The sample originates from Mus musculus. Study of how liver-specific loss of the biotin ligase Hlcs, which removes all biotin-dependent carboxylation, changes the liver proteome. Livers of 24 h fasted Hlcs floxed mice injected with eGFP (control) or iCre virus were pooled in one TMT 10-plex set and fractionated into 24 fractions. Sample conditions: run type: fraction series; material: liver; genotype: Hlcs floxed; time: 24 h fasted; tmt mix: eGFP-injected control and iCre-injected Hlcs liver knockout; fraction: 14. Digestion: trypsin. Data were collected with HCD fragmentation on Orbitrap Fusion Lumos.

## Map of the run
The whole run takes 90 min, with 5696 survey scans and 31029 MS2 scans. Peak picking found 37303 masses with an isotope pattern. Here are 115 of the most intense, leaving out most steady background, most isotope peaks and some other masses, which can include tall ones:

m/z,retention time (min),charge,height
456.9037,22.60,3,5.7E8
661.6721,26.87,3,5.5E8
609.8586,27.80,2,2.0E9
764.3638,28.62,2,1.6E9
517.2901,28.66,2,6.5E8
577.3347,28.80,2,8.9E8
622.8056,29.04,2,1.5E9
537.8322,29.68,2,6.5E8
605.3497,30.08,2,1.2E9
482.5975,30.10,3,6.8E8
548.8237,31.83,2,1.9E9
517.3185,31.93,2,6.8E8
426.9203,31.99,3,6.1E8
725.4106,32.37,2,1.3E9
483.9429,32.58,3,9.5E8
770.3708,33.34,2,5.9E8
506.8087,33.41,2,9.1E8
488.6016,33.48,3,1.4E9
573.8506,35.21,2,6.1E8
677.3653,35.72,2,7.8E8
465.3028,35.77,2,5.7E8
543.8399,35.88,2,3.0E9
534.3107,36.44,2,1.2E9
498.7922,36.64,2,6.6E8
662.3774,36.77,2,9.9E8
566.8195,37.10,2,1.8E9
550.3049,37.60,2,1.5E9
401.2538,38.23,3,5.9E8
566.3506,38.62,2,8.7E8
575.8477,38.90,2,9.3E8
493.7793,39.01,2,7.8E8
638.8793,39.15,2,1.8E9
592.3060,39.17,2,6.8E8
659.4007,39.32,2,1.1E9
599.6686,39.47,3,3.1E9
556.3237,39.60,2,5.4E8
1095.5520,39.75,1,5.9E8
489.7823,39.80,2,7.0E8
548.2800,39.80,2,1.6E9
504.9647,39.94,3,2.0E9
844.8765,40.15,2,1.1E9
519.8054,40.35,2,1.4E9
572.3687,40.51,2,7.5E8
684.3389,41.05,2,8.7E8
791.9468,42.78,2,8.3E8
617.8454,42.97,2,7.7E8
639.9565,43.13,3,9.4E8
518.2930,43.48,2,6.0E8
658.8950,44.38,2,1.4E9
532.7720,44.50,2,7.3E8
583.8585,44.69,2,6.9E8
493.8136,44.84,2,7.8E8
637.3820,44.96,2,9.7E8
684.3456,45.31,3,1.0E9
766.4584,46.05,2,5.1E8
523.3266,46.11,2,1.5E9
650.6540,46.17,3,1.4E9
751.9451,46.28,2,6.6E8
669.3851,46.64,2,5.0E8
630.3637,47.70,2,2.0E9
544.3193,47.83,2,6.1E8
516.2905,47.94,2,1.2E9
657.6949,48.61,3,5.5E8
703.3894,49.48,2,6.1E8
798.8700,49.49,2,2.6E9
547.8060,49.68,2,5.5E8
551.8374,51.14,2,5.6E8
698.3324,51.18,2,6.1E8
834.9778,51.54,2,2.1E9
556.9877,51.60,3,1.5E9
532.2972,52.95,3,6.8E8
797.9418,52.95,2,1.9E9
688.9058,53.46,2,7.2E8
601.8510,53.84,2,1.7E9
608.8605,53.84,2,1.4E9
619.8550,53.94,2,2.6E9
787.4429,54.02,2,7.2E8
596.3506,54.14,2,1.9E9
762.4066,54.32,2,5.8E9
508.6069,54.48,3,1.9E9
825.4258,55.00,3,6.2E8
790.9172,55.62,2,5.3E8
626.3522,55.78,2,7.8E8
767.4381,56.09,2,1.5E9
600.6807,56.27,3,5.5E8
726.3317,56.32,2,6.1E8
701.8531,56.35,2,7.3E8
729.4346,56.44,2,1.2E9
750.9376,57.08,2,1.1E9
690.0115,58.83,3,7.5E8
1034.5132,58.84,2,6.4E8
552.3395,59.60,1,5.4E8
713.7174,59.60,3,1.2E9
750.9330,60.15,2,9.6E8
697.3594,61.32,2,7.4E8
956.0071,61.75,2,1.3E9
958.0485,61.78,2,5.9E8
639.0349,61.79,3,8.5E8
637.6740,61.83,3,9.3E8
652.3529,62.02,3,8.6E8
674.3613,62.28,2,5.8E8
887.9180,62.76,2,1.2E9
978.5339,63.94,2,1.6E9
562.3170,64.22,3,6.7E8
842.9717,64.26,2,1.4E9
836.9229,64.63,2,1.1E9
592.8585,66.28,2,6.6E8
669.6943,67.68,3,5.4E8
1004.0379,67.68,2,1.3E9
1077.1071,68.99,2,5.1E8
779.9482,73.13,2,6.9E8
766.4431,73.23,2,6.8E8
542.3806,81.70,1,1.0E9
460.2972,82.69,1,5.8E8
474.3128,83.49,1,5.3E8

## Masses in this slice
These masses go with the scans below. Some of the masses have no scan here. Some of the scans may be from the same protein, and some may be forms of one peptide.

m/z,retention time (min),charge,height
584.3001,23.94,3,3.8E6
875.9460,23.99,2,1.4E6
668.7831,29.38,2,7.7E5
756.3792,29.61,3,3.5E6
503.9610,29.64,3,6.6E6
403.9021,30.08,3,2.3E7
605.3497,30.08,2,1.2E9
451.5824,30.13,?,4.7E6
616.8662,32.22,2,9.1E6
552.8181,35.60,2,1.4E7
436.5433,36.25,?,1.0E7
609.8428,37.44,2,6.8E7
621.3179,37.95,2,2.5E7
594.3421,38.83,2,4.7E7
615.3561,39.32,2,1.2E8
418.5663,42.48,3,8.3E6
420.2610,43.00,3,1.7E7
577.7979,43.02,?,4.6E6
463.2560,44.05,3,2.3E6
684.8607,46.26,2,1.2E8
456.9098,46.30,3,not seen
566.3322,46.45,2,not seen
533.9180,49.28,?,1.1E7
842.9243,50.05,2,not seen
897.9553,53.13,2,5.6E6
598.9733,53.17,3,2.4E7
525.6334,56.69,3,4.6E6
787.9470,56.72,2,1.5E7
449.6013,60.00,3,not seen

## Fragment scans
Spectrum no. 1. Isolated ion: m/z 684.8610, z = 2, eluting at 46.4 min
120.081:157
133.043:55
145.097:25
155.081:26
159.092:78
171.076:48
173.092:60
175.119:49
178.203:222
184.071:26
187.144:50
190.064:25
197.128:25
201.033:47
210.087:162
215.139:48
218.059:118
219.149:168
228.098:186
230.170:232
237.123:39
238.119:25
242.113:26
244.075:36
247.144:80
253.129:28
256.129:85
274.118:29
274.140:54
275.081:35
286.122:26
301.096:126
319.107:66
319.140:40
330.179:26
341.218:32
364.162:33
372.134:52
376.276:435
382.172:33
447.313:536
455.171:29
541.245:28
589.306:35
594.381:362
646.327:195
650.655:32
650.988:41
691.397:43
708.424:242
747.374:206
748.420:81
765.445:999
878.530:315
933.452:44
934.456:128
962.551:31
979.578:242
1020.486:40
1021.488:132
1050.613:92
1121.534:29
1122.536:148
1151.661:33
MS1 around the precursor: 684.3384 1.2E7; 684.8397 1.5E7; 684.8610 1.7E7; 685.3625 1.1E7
Explained peaks: 376.276: y1, 447.313: y2, 594.381: y3, 708.424: y4, 765.445: y5, 878.530: y6, 979.578: y7, 1050.613: y8, 1151.661: y9, 218.059: b2, 319.107: b3, 691.397: y4-17, 748.420: y5-17, 962.551: y7-17, 301.096: b3-18, 372.134: b4-18, 190.064: a2, 145.097: int TA-28, 155.081: int TA-18, 173.092: int TA, 187.144: int TL-28, 197.128: int TL-18, 215.139: int TL, 256.129: int TAT-18, 274.140: int TAT, 319.140: int GNF, 120.081: imm(F), 133.043: imm(C(cam)), 230.170: tag ion
Putative peptide: GC(+57.02)TATLGNFAK(+229.16) (confidence 99%)
From: Small ribosomal subunit protein uS5 (Rps2, P25444)

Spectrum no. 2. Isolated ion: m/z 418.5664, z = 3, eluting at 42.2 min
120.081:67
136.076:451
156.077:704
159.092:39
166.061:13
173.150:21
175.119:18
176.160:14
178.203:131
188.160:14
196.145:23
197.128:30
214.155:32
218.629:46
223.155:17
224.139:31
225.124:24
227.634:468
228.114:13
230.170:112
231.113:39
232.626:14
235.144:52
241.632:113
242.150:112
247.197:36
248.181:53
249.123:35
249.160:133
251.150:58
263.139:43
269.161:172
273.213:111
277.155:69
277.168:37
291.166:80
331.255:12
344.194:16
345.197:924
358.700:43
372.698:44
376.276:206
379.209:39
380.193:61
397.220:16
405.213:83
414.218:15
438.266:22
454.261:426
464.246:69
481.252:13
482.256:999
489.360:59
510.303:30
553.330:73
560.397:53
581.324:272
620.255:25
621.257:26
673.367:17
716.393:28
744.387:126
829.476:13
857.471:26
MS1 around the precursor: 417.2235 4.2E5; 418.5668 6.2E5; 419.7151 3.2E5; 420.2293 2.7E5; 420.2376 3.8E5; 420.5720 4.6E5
Explained peaks: none made
Putative peptide: none found

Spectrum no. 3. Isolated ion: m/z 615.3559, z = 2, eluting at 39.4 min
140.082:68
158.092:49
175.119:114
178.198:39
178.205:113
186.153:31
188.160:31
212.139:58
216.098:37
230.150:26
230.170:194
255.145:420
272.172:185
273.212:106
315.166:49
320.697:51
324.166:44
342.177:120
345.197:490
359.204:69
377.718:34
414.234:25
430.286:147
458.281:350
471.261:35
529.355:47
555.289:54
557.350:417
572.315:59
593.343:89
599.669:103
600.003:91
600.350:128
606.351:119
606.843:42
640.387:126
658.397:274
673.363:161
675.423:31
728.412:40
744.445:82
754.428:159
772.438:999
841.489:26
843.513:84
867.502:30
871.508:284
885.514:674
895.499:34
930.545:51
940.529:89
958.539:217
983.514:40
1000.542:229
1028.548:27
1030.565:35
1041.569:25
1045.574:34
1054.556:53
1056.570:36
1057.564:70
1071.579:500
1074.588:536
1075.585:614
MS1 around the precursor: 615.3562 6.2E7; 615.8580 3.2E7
Explained peaks: 175.119: y1, 272.172: y2, 359.204: y3, 572.315: y5, 673.363: y6, 885.514: y8, 345.197: b1, 458.281: b2, 557.350: b3, 658.397: b4, 772.438: b5, 871.508: b6, 958.539: b7, 158.092: y1-17, 255.145: y2-17, 342.177: y3-17, 555.289: y5-17, 867.502: y8-18, 640.387: b4-18, 754.428: b5-18, 940.529: b7-18, 430.286: a2, 529.355: a3, 744.445: a5, 843.513: a6, 930.545: a7, 606.351: parent-18^2, 606.843: parent-17^2, 216.098: int TN, 315.166: int VTN, 414.234: int VTNV, 230.170: tag ion
Putative peptide: (+229.16)-DIVTNVSPR (confidence 99%)
From: Dihydropyrimidine dehydrogenase [NADP(+)] (Dpyd, Q8CHR6)

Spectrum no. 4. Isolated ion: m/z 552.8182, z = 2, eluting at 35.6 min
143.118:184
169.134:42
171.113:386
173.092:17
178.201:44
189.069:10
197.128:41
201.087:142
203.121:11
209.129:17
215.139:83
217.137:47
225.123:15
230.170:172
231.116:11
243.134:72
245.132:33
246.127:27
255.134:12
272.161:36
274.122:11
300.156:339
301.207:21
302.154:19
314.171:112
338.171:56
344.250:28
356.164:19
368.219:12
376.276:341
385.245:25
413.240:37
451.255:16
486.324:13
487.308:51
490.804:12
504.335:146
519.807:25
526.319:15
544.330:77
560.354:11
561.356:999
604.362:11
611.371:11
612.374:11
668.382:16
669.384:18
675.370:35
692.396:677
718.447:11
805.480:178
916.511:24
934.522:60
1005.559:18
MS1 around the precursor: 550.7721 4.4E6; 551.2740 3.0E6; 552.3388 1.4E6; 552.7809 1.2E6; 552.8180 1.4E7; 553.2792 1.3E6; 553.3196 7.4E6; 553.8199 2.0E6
Explained peaks: 376.276: y1, 504.335: y2, 561.356: y3, 692.396: y4, 805.480: y5, 934.522: y6, 1005.559: y7, 171.113: b2, 300.156: b3, 413.240: b4, 486.324: y2-18, 487.308: y2-17, 544.330: y3-17, 675.370: y4-17, 916.511: y6-18, 143.118: a2, 272.161: a3, 385.245: a4, 173.092: int AE-28, 189.069: int MG, 201.087: int AE, 215.139: int EL-28, 217.137: int LM-28, 225.123: int EL-18, 243.134: int EL, 245.132: int LM, 302.154: int LMG, 314.171: int AEL, 230.170: tag ion
Putative peptide: VAELMGQK(+229.16) (confidence 99%)
From: Dihydropyrimidine dehydrogenase [NADP(+)] (Dpyd, Q8CHR6)

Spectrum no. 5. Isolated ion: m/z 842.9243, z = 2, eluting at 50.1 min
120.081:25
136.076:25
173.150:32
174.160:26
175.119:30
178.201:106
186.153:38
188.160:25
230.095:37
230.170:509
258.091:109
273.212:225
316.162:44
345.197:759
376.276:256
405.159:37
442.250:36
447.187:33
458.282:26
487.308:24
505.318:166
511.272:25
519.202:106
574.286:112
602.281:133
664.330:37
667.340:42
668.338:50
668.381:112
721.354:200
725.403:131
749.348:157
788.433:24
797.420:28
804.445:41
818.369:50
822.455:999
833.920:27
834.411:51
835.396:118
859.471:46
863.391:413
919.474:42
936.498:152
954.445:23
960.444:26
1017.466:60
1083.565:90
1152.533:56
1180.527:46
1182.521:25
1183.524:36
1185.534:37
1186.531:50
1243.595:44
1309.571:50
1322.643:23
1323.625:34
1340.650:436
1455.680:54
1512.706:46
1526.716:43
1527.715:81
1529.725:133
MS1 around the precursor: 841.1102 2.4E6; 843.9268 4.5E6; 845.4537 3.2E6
Explained peaks: 376.276: y1, 505.318: y2, 668.381: y3, 725.403: y4, 822.455: y5, 936.498: y6, 1083.565: y7, 1243.595: y8, 1340.650: y9, 345.197: b1, 442.250: b2, 602.281: b3, 749.348: b4, 863.391: b5, 960.444: b6, 1017.466: b7, 1180.527: b8, 1309.571: b9, 487.308: y2-18, 804.445: y5-18, 919.474: y6-17, 1322.643: y9-18, 1323.625: y9-17, 574.286: a3, 721.354: a4, 835.396: a5, 1152.533: a8, 833.920: parent-18^2, 834.411: parent-17^2, 230.095: int PC(+57.02)-28, 258.091: int PC(+57.02), 405.159: int PC(+57.02)F, 447.187: int PGYE, 519.202: int PC(+57.02)FN, 120.081: imm(F), 136.076: imm(Y), 230.170: tag ion
Putative peptide: (+229.16)-DPC(+57.02)FNPGYEK(+229.16) (confidence 99%)
From: Ectonucleoside triphosphate diphosphohydrolase 1 (Entpd1, P55772)

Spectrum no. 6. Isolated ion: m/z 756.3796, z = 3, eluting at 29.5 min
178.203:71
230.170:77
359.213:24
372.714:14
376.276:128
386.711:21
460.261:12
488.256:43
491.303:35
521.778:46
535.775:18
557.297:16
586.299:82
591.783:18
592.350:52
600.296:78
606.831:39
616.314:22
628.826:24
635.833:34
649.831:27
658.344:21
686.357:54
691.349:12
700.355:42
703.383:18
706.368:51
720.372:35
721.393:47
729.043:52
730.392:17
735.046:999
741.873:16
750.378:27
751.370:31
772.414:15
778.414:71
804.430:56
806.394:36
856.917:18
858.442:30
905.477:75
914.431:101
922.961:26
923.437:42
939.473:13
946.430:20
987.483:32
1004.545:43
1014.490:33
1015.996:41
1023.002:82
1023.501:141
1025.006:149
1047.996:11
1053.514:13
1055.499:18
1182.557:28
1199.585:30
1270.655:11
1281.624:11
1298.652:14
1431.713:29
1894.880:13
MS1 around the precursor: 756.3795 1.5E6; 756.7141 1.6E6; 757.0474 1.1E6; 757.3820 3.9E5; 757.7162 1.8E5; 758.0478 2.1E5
Explained peaks: 376.276: y1, 491.303: y2, 592.350: y3, 721.393: y4, 359.213: b1, 488.256: b2, 616.314: b3, 772.414: b4, 386.711: b4^2, 535.775: b7^2, 1199.585: b8, 600.296: b8^2, 1298.652: b9, 649.831: b9^2, 700.355: b10^2, 946.430: b14^2, 703.383: y4-18, 804.430: y5-64, 905.477: y6-64, 1004.545: y7-64, 1431.713: y11-64, 939.473: b6-17, 1053.514: b7-17, 1182.557: b8-17, 591.783: b8-17^2, 1281.624: b9-17, 691.349: b10-18^2, 460.261: a2, 1270.655: a9, 735.046: parent-64^3, 750.378: parent-18^3, 230.170: tag ion
Putative peptide: (+229.16)-EEQRPSNEVTM(+15.99)ETDK(+229.16) (confidence 99%)
From: Protein FAM114A2 (Fam114a2, Q8VE88)

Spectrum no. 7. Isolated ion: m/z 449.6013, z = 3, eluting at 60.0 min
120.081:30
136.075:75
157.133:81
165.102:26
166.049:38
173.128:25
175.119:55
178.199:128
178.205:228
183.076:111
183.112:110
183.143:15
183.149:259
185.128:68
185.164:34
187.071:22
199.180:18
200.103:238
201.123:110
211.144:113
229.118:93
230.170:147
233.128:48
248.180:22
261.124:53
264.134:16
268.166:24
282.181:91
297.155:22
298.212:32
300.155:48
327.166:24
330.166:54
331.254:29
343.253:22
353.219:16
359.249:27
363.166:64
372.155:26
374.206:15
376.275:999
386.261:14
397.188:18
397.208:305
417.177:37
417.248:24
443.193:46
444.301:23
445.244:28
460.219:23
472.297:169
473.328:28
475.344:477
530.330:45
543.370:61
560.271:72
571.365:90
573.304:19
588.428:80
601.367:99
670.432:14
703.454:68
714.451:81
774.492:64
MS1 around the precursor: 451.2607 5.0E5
Explained peaks: 376.275: y1, 475.344: y2, 588.428: y3, 703.454: y4, 774.492: y5, 200.103: b2, 363.166: b3, 460.219: b4, 573.304: b5, 359.249: y1-17, 183.076: b2-17, 443.193: b4-17, 157.133: int IA-28, 183.149: int PI-28, 185.128: int IA, 187.071: int AD, 201.123: int DL-28, 211.144: int PI, 229.118: int DL, 233.128: int YP-28, 261.124: int YP, 282.181: int PIA, 300.155: int IAD, 374.206: int YPI, 397.208: int PIAD, 445.244: int YPIA, 136.075: imm(Y), 230.170: tag ion
Putative peptide: AQYPIADLVK(+229.16) (confidence 99%)
From: NAD(P) transhydrogenase, mitochondrial (Nnt, Q61941)

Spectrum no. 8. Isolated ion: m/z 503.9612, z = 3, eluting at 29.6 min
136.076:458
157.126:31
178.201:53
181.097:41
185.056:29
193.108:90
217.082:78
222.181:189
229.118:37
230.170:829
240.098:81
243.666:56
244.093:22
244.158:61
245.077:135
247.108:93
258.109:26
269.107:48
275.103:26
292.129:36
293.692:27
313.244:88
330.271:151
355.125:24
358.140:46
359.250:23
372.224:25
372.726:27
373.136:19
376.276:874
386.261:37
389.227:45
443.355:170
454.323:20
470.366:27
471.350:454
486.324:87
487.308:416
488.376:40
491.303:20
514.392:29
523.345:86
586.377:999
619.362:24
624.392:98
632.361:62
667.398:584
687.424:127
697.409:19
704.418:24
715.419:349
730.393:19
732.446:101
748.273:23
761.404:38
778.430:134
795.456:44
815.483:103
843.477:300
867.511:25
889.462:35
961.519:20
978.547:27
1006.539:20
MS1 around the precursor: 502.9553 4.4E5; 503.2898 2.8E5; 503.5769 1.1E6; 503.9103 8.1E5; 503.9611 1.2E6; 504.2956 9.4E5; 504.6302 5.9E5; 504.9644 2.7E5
Explained peaks: 376.276: y1, 667.398: y3, 795.456: y4, 471.350: b2, 586.377: b3, 293.692: b3^2, 715.419: b4, 843.477: b5, 1006.539: b6, 359.250: y1-17, 486.324: y2-18, 487.308: y2-17, 244.158: y2-17^2, 778.430: y4-17, 454.323: b2-17, 697.409: b4-18, 330.271: a1, 443.355: a2, 687.424: a4, 815.483: a5, 978.547: a6, 217.082: int DE-28, 229.118: int LD, 240.098: int EQ-18, 245.077: int DE, 258.109: int EQ, 292.129: int QY, 355.125: int DEQ-18, 373.136: int DEQ, 136.076: imm(Y), 230.170: tag ion
Putative peptide: K(+229.16)LDEQYQK(+229.16) (confidence 80%); alternatively (+229.16)-KLDEQYQK(+229.16) (confidence 10%)
From: Prefoldin subunit 3 (Vbp1, P61759)

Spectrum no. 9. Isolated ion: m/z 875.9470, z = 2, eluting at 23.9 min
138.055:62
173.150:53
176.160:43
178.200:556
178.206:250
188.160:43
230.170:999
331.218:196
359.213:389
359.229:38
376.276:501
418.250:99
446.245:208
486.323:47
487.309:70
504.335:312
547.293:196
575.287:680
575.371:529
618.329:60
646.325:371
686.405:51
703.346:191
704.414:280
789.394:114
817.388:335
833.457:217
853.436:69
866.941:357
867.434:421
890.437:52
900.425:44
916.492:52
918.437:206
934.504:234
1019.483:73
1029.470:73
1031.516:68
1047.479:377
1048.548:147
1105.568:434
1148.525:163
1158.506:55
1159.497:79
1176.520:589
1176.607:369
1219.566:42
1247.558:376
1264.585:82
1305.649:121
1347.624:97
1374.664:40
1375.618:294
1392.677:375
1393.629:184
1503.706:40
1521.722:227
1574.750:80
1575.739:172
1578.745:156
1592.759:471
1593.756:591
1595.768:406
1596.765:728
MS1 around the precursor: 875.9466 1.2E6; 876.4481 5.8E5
Explained peaks: 376.276: y1, 504.335: y2, 575.371: y3, 704.414: y4, 833.457: y5, 934.504: y6, 1048.548: y7, 1105.568: y8, 1176.607: y9, 1305.649: y10, 1392.677: y11, 359.213: b1, 446.245: b2, 575.287: b3, 646.325: b4, 703.346: b5, 817.388: b6, 918.437: b7, 1047.479: b8, 1176.520: b9, 1247.558: b10, 1375.618: b11, 486.323: y2-18, 487.309: y2-17, 686.405: y4-18, 916.492: y6-18, 1031.516: y7-17, 1374.664: y11-18, 900.425: b7-18, 1029.470: b8-18, 1158.506: b9-18, 1159.497: b9-17, 331.218: a1, 418.250: a2, 547.293: a3, 618.329: a4, 789.394: a6, 890.437: a7, 1019.483: a8, 1148.525: a9, 1219.566: a10, 1347.624: a11, 866.941: parent-18^2, 867.434: parent-17^2, 230.170: tag ion
Putative peptide: (+229.16)-ESEAGNTEEAQK(+229.16) (confidence 99%)
From: Protein FAM114A2 (Fam114a2, Q8VE88)

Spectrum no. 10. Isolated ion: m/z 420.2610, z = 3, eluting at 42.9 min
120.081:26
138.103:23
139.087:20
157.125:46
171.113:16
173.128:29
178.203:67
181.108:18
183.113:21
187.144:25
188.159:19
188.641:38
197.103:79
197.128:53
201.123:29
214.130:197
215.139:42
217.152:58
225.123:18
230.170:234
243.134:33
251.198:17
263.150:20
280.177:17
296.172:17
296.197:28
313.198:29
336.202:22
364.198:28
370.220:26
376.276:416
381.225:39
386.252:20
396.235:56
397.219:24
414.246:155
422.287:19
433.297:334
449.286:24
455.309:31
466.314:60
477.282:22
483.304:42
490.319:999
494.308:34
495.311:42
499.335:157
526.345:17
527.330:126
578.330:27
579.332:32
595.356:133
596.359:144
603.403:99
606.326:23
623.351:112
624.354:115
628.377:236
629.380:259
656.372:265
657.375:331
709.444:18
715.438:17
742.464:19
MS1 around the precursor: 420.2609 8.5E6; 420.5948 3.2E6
Explained peaks: none made
Putative peptide: unknown

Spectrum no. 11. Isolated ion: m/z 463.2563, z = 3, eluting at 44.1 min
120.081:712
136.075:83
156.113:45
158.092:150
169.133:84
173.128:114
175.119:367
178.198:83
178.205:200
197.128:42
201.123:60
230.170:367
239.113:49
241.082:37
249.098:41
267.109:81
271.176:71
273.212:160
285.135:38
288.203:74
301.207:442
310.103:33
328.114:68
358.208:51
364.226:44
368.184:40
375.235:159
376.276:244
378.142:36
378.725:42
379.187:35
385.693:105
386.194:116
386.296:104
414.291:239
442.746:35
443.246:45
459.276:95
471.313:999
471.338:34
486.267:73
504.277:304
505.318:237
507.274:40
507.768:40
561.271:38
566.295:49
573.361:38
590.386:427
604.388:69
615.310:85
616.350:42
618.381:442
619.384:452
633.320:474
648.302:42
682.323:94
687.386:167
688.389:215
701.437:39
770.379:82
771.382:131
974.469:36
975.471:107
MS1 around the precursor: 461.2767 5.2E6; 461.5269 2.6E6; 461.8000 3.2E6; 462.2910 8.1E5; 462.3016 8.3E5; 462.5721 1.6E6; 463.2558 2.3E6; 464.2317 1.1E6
Explained peaks: 175.119: y1, 288.203: y2, 375.235: y3, 504.277: y4, 633.320: y5, 770.379: y6, 385.693: y6^2, 974.469: y8, 301.207: b1, 414.291: b2, 471.313: b3, 618.381: b4, 442.746: b6^2, 158.092: y1-17, 271.176: y2-17, 358.208: y3-17, 486.267: y4-18, 615.310: y5-18, 273.212: a1, 386.296: a2, 590.386: a4, 173.128: int SL-28, 201.123: int SL, 239.113: int HE-28, 249.098: int HE-18, 267.109: int HE, 285.135: int FH, 120.081: imm(F), 230.170: tag ion
Putative peptide: (+229.16)-AIGFHEESLR (confidence 99%)
From: Rhophilin-2 (Rhpn2, Q8BWR8)

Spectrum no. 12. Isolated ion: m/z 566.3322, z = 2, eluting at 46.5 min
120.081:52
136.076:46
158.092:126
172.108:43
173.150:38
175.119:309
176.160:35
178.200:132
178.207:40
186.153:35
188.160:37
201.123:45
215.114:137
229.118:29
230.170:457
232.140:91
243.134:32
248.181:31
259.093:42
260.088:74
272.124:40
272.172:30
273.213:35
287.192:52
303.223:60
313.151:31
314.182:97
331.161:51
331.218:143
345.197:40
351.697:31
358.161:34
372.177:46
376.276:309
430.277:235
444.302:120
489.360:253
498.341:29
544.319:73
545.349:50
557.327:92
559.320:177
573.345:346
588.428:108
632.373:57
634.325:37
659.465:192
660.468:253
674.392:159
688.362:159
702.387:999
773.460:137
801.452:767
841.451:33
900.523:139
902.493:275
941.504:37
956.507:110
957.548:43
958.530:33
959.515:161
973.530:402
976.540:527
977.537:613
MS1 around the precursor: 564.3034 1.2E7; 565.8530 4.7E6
Explained peaks: 175.119: y1, 232.140: y2, 430.277: y4, 559.320: y5, 688.362: y6, 331.218: b1, 444.302: b2, 573.345: b3, 702.387: b4, 801.452: b5, 900.523: b6, 957.548: b7, 158.092: y1-17, 215.114: y2-17, 314.182: y3-17, 303.223: a1, 545.349: a3, 674.392: a4, 773.460: a5, 557.327: parent-18^2, 201.123: int EV-28, 229.118: int EV, 243.134: int IE, 259.093: int EE, 358.161: int EEV, 372.177: int IEE, 230.170: tag ion
Putative peptide: (+229.16)-TIEEVVGR (confidence 99%)
From: Aldehyde dehydrogenase, mitochondrial (Aldh2, P47738)

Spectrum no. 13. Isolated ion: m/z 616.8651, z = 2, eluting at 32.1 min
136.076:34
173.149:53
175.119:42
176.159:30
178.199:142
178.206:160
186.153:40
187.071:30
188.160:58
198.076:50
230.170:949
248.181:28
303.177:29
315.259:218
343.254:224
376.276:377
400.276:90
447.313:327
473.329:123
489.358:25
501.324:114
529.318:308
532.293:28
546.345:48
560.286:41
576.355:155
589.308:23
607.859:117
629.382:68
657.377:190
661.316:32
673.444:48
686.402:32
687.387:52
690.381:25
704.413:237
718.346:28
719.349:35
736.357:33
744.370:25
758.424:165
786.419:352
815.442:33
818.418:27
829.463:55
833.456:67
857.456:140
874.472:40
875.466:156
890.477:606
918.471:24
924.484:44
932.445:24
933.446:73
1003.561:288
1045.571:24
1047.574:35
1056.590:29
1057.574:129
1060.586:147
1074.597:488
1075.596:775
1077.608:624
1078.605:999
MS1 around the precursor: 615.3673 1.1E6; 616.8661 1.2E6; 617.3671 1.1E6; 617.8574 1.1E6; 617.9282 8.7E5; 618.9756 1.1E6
Explained peaks: 376.276: y1, 447.313: y2, 576.355: y3, 704.413: y4, 833.456: y5, 890.477: y6, 343.254: b1, 400.276: b2, 529.318: b3, 657.377: b4, 786.419: b5, 857.456: b6, 686.402: y4-18, 687.387: y4-17, 815.442: y5-18, 315.259: a1, 501.324: a3, 629.382: a4, 758.424: a5, 829.463: a6, 607.859: parent-18^2, 230.170: tag ion
Putative peptide: (+229.16)-LGEQEAK(+229.16) (confidence 99%)
From: Importin subunit alpha-5 (Kpna1, Q60960)

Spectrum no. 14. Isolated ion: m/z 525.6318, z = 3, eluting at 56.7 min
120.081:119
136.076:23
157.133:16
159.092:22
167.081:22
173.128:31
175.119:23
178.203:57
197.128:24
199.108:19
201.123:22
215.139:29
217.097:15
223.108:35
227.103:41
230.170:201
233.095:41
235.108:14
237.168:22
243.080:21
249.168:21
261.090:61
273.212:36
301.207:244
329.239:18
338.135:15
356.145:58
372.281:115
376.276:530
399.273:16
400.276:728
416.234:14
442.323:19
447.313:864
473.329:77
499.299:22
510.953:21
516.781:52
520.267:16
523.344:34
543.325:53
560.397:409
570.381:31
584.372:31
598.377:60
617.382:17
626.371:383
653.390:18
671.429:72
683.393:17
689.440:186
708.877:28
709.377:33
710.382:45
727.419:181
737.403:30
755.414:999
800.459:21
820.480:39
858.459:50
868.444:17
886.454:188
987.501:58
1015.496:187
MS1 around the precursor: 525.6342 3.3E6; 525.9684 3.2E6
Explained peaks: 376.276: y1, 447.313: y2, 560.397: y3, 689.440: y4, 820.480: y5, 301.207: b1, 400.276: b2, 626.371: b4, 755.414: b5, 886.454: b6, 1015.496: b7, 671.429: y4-18, 737.403: b5-18, 868.444: b6-18, 273.212: a1, 372.281: a2, 598.377: a4, 727.419: a5, 858.459: a6, 987.501: a7, 197.128: int VP, 199.108: int PE-28, 227.103: int PE, 233.095: int EM-28, 243.080: int EM-18, 261.090: int EM, 338.135: int PEE-18, 356.145: int PEE, 230.170: tag ion
Putative peptide: (+229.16)-AVPEEMELAK(+229.16) (confidence 99%)
From: Dihydropyrimidine dehydrogenase [NADP(+)] (Dpyd, Q8CHR6)

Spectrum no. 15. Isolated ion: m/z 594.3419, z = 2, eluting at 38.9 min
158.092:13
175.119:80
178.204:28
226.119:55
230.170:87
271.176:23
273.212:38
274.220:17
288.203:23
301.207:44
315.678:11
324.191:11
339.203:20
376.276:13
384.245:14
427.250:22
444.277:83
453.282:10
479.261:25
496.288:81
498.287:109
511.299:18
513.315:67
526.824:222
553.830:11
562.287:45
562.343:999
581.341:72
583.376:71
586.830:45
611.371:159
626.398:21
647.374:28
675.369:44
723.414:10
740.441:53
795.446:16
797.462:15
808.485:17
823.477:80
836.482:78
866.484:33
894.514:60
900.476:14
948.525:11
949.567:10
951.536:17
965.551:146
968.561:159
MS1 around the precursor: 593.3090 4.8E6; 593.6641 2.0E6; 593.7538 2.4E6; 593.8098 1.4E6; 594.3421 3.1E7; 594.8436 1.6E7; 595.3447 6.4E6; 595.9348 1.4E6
Explained peaks: 175.119: y1, 288.203: y2, 513.315: y4, 626.398: y5, 740.441: y6, 301.207: b1, 562.287: b3, 675.369: b4, 900.476: b6, 158.092: y1-17, 271.176: y2-17, 496.288: y4-17, 723.414: y6-17, 823.477: y7-64, 384.245: b2-64, 498.287: b3-64, 611.371: b4-64, 836.482: b6-64, 949.567: b7-64, 273.212: a1, 647.374: a4, 562.343: parent-64^2, 230.170: tag ion
Putative peptide: (+229.16)-AM(+15.99)NIPQIR (confidence 99%)
From: Dihydropyrimidine dehydrogenase [NADP(+)] (Dpyd, Q8CHR6)

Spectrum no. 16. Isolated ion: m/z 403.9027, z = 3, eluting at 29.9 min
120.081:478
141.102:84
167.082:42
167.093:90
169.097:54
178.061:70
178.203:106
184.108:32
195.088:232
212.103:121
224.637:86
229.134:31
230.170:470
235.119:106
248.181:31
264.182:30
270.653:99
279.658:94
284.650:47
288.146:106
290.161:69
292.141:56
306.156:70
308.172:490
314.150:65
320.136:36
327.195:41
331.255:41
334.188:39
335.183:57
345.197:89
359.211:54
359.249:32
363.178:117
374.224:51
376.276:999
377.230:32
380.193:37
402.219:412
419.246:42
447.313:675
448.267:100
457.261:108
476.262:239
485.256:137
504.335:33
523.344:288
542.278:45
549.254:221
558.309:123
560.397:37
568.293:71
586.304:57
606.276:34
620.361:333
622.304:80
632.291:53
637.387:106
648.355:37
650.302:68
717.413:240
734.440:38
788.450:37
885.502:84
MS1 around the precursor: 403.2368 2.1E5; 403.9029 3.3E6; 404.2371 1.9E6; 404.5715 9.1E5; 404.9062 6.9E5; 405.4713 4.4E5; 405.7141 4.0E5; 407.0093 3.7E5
Explained peaks: 376.276: y1, 447.313: y2, 560.397: y3, 345.197: b1, 402.219: b2, 549.254: b3, 650.302: b4, 359.249: y1-17, 485.256: b3-64, 586.304: b4-64, 632.291: b4-18, 374.224: a2, 622.304: a4, 230.170: tag ion
Putative peptide: (+229.16)-DGM(+15.99)TIAK(+229.16) (confidence 99%)
From: Aldehyde dehydrogenase, mitochondrial (Aldh2, P47738)

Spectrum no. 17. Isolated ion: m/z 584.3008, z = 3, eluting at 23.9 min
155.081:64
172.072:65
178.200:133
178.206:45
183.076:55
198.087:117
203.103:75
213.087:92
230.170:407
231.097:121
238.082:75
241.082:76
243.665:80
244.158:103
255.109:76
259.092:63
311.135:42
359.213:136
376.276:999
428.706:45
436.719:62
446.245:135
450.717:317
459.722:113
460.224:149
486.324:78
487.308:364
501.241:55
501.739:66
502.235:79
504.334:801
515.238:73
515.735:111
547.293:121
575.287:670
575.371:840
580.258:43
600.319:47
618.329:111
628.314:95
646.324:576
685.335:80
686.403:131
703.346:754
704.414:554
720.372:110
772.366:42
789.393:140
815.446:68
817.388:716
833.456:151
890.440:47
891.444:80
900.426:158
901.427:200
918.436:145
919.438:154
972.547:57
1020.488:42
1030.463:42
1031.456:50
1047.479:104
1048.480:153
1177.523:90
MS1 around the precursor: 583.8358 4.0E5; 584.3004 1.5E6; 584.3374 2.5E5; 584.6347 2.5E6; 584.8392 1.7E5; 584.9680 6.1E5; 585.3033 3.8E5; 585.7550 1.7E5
Same neutral mass as scan 9, at another charge and at about the same time. Shared peaks include that scan's b6, b7, b8, y1, y2, y3, y4 and y5.
Explained peaks: 376.276: y1, 504.334: y2, 575.371: y3, 704.414: y4, 833.456: y5, 359.213: b1, 446.245: b2, 575.287: b3, 646.324: b4, 703.346: b5, 817.388: b6, 918.436: b7, 1047.479: b8, 486.324: y2-18, 487.308: y2-17, 244.158: y2-17^2, 686.403: y4-18, 815.446: y5-18, 628.314: b4-18, 685.335: b5-18, 900.426: b7-18, 547.293: a3, 618.329: a4, 789.393: a6, 890.440: a7, 172.072: int GN, 203.103: int TE-28, 213.087: int TE-18, 231.097: int TE, 241.082: int EE-18, 259.092: int EE, 230.170: tag ion, 919.438: b7 iso1
Putative peptide: (+229.16)-ESEAGNTEEAQK(+229.16) (confidence 99%)
From: Protein FAM114A2 (Fam114a2, Q8VE88)

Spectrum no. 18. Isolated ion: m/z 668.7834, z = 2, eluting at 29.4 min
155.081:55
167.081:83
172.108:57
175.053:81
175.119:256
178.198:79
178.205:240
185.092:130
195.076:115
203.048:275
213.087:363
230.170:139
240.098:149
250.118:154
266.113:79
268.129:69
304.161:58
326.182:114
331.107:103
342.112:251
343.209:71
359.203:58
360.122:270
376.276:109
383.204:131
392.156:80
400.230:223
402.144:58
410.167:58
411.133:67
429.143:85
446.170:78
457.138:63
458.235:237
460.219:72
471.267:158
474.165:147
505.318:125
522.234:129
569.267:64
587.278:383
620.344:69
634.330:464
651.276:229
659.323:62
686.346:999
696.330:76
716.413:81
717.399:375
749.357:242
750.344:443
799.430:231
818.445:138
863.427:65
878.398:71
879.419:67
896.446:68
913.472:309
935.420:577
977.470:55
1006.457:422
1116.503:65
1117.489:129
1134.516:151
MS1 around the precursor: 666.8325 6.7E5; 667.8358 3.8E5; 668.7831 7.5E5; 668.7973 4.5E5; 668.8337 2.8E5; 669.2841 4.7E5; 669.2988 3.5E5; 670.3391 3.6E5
Explained peaks: 175.119: y1, 343.209: y3, 400.230: y4, 471.267: y5, 634.330: y6, 749.357: y7, 878.398: y8, 935.420: y9, 1006.457: y10, 1134.516: y11, 203.048: b1, 331.107: b2, 402.144: b3, 326.182: y3-17, 383.204: y4-17, 1116.503: y11-18, 1117.489: y11-17, 175.053: a1
Putative peptide: (+42.01)-C(+57.02)QAGEDYAGPAR (confidence 99%)
From: Cytoplasmic tRNA 2-thiolation protein 2 (Ctu2, Q3U308)

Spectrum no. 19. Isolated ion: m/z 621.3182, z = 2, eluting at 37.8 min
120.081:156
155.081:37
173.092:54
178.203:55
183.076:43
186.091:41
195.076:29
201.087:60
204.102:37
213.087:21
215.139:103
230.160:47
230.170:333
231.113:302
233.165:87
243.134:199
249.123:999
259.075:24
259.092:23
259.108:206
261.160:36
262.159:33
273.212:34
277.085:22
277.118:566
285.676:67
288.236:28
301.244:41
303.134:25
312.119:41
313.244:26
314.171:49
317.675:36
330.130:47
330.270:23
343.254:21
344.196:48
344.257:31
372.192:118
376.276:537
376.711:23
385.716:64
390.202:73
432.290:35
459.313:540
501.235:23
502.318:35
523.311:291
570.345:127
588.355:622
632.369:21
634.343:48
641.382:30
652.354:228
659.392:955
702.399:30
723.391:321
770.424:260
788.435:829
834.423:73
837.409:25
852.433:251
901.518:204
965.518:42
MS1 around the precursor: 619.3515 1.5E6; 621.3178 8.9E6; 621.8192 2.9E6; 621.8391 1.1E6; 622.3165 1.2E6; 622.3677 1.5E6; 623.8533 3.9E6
Explained peaks: 376.276: y1, 523.311: y2, 652.354: y3, 723.391: y4, 852.433: y5, 965.518: y6, 277.118: b2, 390.202: b3, 459.313: y2-64, 588.355: y3-64, 634.343: y3-18, 659.392: y4-64, 788.435: y5-64, 834.423: y5-18, 901.518: y6-64, 259.108: b2-18, 372.192: b3-18, 501.235: b4-18, 249.123: a2, 312.119: int EAE-18, 314.171: int IEA, 330.130: int EAE, 120.081: imm(F), 230.170: tag ion
Putative peptide: EFIEAEM(+15.99)K(+229.16) (confidence 99%)
From: NAD(P) transhydrogenase, mitochondrial (Nnt, Q61941)

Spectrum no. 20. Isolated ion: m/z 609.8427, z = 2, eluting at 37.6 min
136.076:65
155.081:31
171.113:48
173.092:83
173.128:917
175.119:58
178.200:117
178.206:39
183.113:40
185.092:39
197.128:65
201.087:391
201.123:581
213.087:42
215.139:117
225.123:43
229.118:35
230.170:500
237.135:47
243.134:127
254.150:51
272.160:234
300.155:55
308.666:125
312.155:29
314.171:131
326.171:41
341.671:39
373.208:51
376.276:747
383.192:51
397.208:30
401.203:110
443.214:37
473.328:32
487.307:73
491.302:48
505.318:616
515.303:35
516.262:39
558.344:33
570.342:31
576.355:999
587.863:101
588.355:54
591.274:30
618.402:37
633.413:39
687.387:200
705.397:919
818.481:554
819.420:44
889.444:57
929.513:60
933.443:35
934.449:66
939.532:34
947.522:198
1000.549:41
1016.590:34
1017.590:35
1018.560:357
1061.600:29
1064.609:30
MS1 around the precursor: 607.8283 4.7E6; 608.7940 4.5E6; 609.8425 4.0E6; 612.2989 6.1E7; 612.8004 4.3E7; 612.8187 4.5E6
Explained peaks: 376.276: y1, 505.318: y2, 576.355: y3, 705.397: y4, 818.481: y5, 947.522: y6, 1018.560: y7, 201.123: b2, 272.160: b3, 401.203: b4, 487.307: y2-18, 558.344: y3-18, 687.387: y4-18, 929.513: y6-18, 1000.549: y7-18, 183.113: b2-18, 254.150: b3-18, 383.192: b4-18, 173.128: a2, 373.208: a4, 171.113: int VA, 173.092: int AE-28, 201.087: int AE, 215.139: int EL-28, 225.123: int EL-18, 243.134: int EL, 300.155: int VAE, 314.171: int AEL, 443.214: int AELE, 230.170: tag ion
Putative peptide: TVAELEAEK(+229.16) (confidence 99%)
From: NAD(P) transhydrogenase, mitochondrial (Nnt, Q61941)

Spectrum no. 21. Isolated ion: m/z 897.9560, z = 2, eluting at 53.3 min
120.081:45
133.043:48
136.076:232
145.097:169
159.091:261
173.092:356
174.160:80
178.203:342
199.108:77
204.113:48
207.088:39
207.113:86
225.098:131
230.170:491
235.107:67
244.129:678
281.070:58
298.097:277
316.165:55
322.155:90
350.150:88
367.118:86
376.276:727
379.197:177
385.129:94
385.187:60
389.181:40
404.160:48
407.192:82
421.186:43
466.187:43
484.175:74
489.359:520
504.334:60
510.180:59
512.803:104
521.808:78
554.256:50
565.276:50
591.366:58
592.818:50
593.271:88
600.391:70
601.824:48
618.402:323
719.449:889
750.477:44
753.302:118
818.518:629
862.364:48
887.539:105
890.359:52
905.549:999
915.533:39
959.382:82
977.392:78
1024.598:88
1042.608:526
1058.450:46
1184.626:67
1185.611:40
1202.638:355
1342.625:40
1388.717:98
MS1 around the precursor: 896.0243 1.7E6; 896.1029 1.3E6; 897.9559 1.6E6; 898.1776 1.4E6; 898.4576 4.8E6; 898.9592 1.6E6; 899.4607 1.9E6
Explained peaks: 376.276: y1, 489.359: y2, 618.402: y3, 719.449: y4, 818.518: y5, 905.549: y6, 1042.608: y7, 521.808: y7^2, 1202.638: y8, 601.824: y8^2, 1388.717: y9, 173.092: b2, 244.129: b3, 407.192: b4, 593.271: b5, 753.302: b6, 890.359: b7, 977.392: b8, 600.391: y3-18, 887.539: y6-18, 1024.598: y7-18, 512.803: y7-18^2, 1184.626: y8-18, 1185.611: y8-17, 592.818: y8-18^2, 389.181: b4-18, 959.382: b8-18, 1058.450: b9-18, 145.097: a2, 379.197: a4, 565.276: a5, 862.364: a7, 207.088: int HS-18, 207.113: int AY-28, 225.098: int HS, 235.107: int AY, 298.097: int C(+57.02)H, 322.155: int YW-28, 350.150: int YW, 367.118: int C(+57.02)HS-18, 385.129: int C(+57.02)HS, 421.186: int AYW, 484.175: int WC(+57.02)H, 510.180: int YWC(+57.02), 133.043: imm(C(cam)), 136.076: imm(Y), 159.091: imm(W), 230.170: tag ion
Putative peptide: TAAYWC(+57.02)HSVTELK(+229.16) (confidence 99%)
From: Dihydropyrimidine dehydrogenase [NADP(+)] (Dpyd, Q8CHR6)

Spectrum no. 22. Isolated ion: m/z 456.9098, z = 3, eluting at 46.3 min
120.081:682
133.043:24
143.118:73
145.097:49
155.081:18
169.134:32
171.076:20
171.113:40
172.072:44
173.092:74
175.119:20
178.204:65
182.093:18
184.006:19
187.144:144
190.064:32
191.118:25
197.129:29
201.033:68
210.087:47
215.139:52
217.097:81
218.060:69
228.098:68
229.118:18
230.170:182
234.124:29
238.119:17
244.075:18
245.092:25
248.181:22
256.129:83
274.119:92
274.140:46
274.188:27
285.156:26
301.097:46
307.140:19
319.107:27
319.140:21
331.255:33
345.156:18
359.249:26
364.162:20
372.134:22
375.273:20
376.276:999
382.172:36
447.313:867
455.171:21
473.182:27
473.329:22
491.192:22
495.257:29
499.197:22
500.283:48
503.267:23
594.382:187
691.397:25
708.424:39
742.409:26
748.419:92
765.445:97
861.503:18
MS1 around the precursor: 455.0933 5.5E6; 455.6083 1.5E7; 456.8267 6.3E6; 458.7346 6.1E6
Same neutral mass as scan 1, at another charge and at about the same time. Shared peaks include scan 1's b2, b3, y1, y2, y3, y4 and y5.
Explained peaks: 376.276: y1, 447.313: y2, 594.382: y3, 708.424: y4, 765.445: y5, 218.060: b2, 319.107: b3, 491.192: b5, 359.249: y1-17, 691.397: y4-17, 748.419: y5-17, 861.503: y6-17, 301.097: b3-18, 372.134: b4-18, 473.182: b5-18, 190.064: a2, 143.118: int LG-28, 145.097: int TA-28, 155.081: int TA-18, 171.113: int LG, 172.072: int GN, 173.092: int TA, 187.144: int TL-28, 197.129: int TL-18, 215.139: int TL, 256.129: int TAT-18, 274.140: int TAT, 285.156: int LGN, 319.140: int GNF, 120.081: imm(F), 133.043: imm(C(cam)), 230.170: tag ion
Putative peptide: GC(+57.02)TATLGNFAK(+229.16) (confidence 99%)
From: Small ribosomal subunit protein uS5 (Rps2, P25444)

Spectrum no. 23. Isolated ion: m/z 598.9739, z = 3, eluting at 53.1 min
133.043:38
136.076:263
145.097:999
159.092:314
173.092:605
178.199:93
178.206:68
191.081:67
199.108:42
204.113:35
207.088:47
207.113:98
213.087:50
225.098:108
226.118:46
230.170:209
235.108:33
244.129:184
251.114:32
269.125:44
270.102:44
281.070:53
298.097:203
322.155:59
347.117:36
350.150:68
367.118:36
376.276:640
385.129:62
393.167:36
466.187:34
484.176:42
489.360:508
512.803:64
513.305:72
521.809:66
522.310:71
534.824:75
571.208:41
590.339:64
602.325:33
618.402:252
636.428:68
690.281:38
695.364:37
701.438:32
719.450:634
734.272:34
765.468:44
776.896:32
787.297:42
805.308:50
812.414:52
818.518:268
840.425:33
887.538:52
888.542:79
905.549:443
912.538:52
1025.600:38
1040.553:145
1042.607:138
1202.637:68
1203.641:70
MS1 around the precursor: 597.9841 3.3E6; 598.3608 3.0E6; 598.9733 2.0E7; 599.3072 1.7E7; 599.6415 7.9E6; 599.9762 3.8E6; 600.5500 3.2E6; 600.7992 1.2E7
Same neutral mass as scan 21, at another charge and at about the same time. The peaks in common include scan 21's y2, y3, y4, y5, y6, y7, y7^2 and y8.
Explained peaks: 376.276: y1, 489.360: y2, 618.402: y3, 719.450: y4, 818.518: y5, 905.549: y6, 1042.607: y7, 521.809: y7^2, 1202.637: y8, 173.092: b2, 244.129: b3, 701.438: y4-18, 887.538: y6-18, 512.803: y7-18^2, 226.118: b3-18, 145.097: a2, 207.088: int HS-18, 207.113: int AY-28, 225.098: int HS, 235.108: int AY, 270.102: int C(+57.02)H-28, 298.097: int C(+57.02)H, 322.155: int YW-28, 347.117: int WC(+57.02), 350.150: int YW, 367.118: int C(+57.02)HS-18, 385.129: int C(+57.02)HS, 484.176: int WC(+57.02)H, 571.208: int WC(+57.02)HS, 133.043: imm(C(cam)), 136.076: imm(Y), 159.092: imm(W), 230.170: tag ion, 513.305: y7-18^2 iso1, 522.310: y7^2 iso1, 1203.641: y8 iso1
Putative peptide: TAAYWC(+57.02)HSVTELK(+229.16) (confidence 99%)
From: Dihydropyrimidine dehydrogenase [NADP(+)] (Dpyd, Q8CHR6)

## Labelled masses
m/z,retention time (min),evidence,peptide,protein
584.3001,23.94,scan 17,(+229.16)-ESEAGNTEEAQK(+229.16),Fam114a2
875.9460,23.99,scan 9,(+229.16)-ESEAGNTEEAQK(+229.16),Fam114a2
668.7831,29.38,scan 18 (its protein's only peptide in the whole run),(+42.01)-C(+57.02)QAGEDYAGPAR,Ctu2 (rests on one peptide)
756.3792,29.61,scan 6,(+229.16)-EEQRPSNEVTM(+15.99)ETDK(+229.16),Fam114a2
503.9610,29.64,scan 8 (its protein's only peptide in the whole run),K(+229.16)LDEQYQK(+229.16) (site uncertain),Vbp1 (rests on one peptide)
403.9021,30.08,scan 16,(+229.16)-DGM(+15.99)TIAK(+229.16),Aldh2
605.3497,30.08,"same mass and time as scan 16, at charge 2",(+229.16)-DGM(+15.99)TIAK(+229.16),Aldh2
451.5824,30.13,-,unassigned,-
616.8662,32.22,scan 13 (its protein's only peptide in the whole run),(+229.16)-LGEQEAK(+229.16),Kpna1 (rests on one peptide)
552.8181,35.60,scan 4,VAELMGQK(+229.16),Dpyd
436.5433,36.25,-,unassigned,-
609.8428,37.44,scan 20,TVAELEAEK(+229.16),Nnt
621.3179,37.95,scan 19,EFIEAEM(+15.99)K(+229.16),Nnt
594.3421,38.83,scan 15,(+229.16)-AM(+15.99)NIPQIR,Dpyd
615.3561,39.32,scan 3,(+229.16)-DIVTNVSPR,Dpyd
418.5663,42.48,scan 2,unassigned,-
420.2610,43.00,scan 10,unassigned,-
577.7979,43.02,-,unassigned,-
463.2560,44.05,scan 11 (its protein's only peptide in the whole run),(+229.16)-AIGFHEESLR,Rhpn2 (rests on one peptide)
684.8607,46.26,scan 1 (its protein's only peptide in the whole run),GC(+57.02)TATLGNFAK(+229.16),Rps2 (rests on one peptide)
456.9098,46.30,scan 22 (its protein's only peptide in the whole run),GC(+57.02)TATLGNFAK(+229.16),Rps2 (rests on one peptide)
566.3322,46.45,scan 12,(+229.16)-TIEEVVGR,Aldh2
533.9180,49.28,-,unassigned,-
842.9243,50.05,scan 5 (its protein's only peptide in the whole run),(+229.16)-DPC(+57.02)FNPGYEK(+229.16),Entpd1 (rests on one peptide)
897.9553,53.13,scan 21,TAAYWC(+57.02)HSVTELK(+229.16),Dpyd
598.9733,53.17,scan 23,TAAYWC(+57.02)HSVTELK(+229.16),Dpyd
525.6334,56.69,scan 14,(+229.16)-AVPEEMELAK(+229.16),Dpyd
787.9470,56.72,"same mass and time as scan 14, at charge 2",(+229.16)-AVPEEMELAK(+229.16),Dpyd
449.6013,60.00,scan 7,AQYPIADLVK(+229.16),Nnt

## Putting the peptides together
- Scans 3, 4, 14, 15, 21 and 23: 5 peptides of Dihydropyrimidine dehydrogenase [NADP(+)] (Dpyd, Q8CHR6). These scans cover residues 165-172, 372-381, 581-589, 617-629 and 868-875 of its 1025 residues.
- Scans 6, 9 and 17: 2 peptides of Protein FAM114A2 (Fam114a2, Q8VE88). These scans cover residues 215-229 and 353-364 of its 497 residues.
- Scans 7, 19 and 20: 3 peptides of NAD(P) transhydrogenase, mitochondrial (Nnt, Q61941). These scans cover residues 295-302, 454-462 and 940-949 of its 1086 residues.
- Scans 12 and 16: 2 peptides of Aldehyde dehydrogenase, mitochondrial (Aldh2, P47738). These scans cover residues 410-416 and 431-438 of its 519 residues.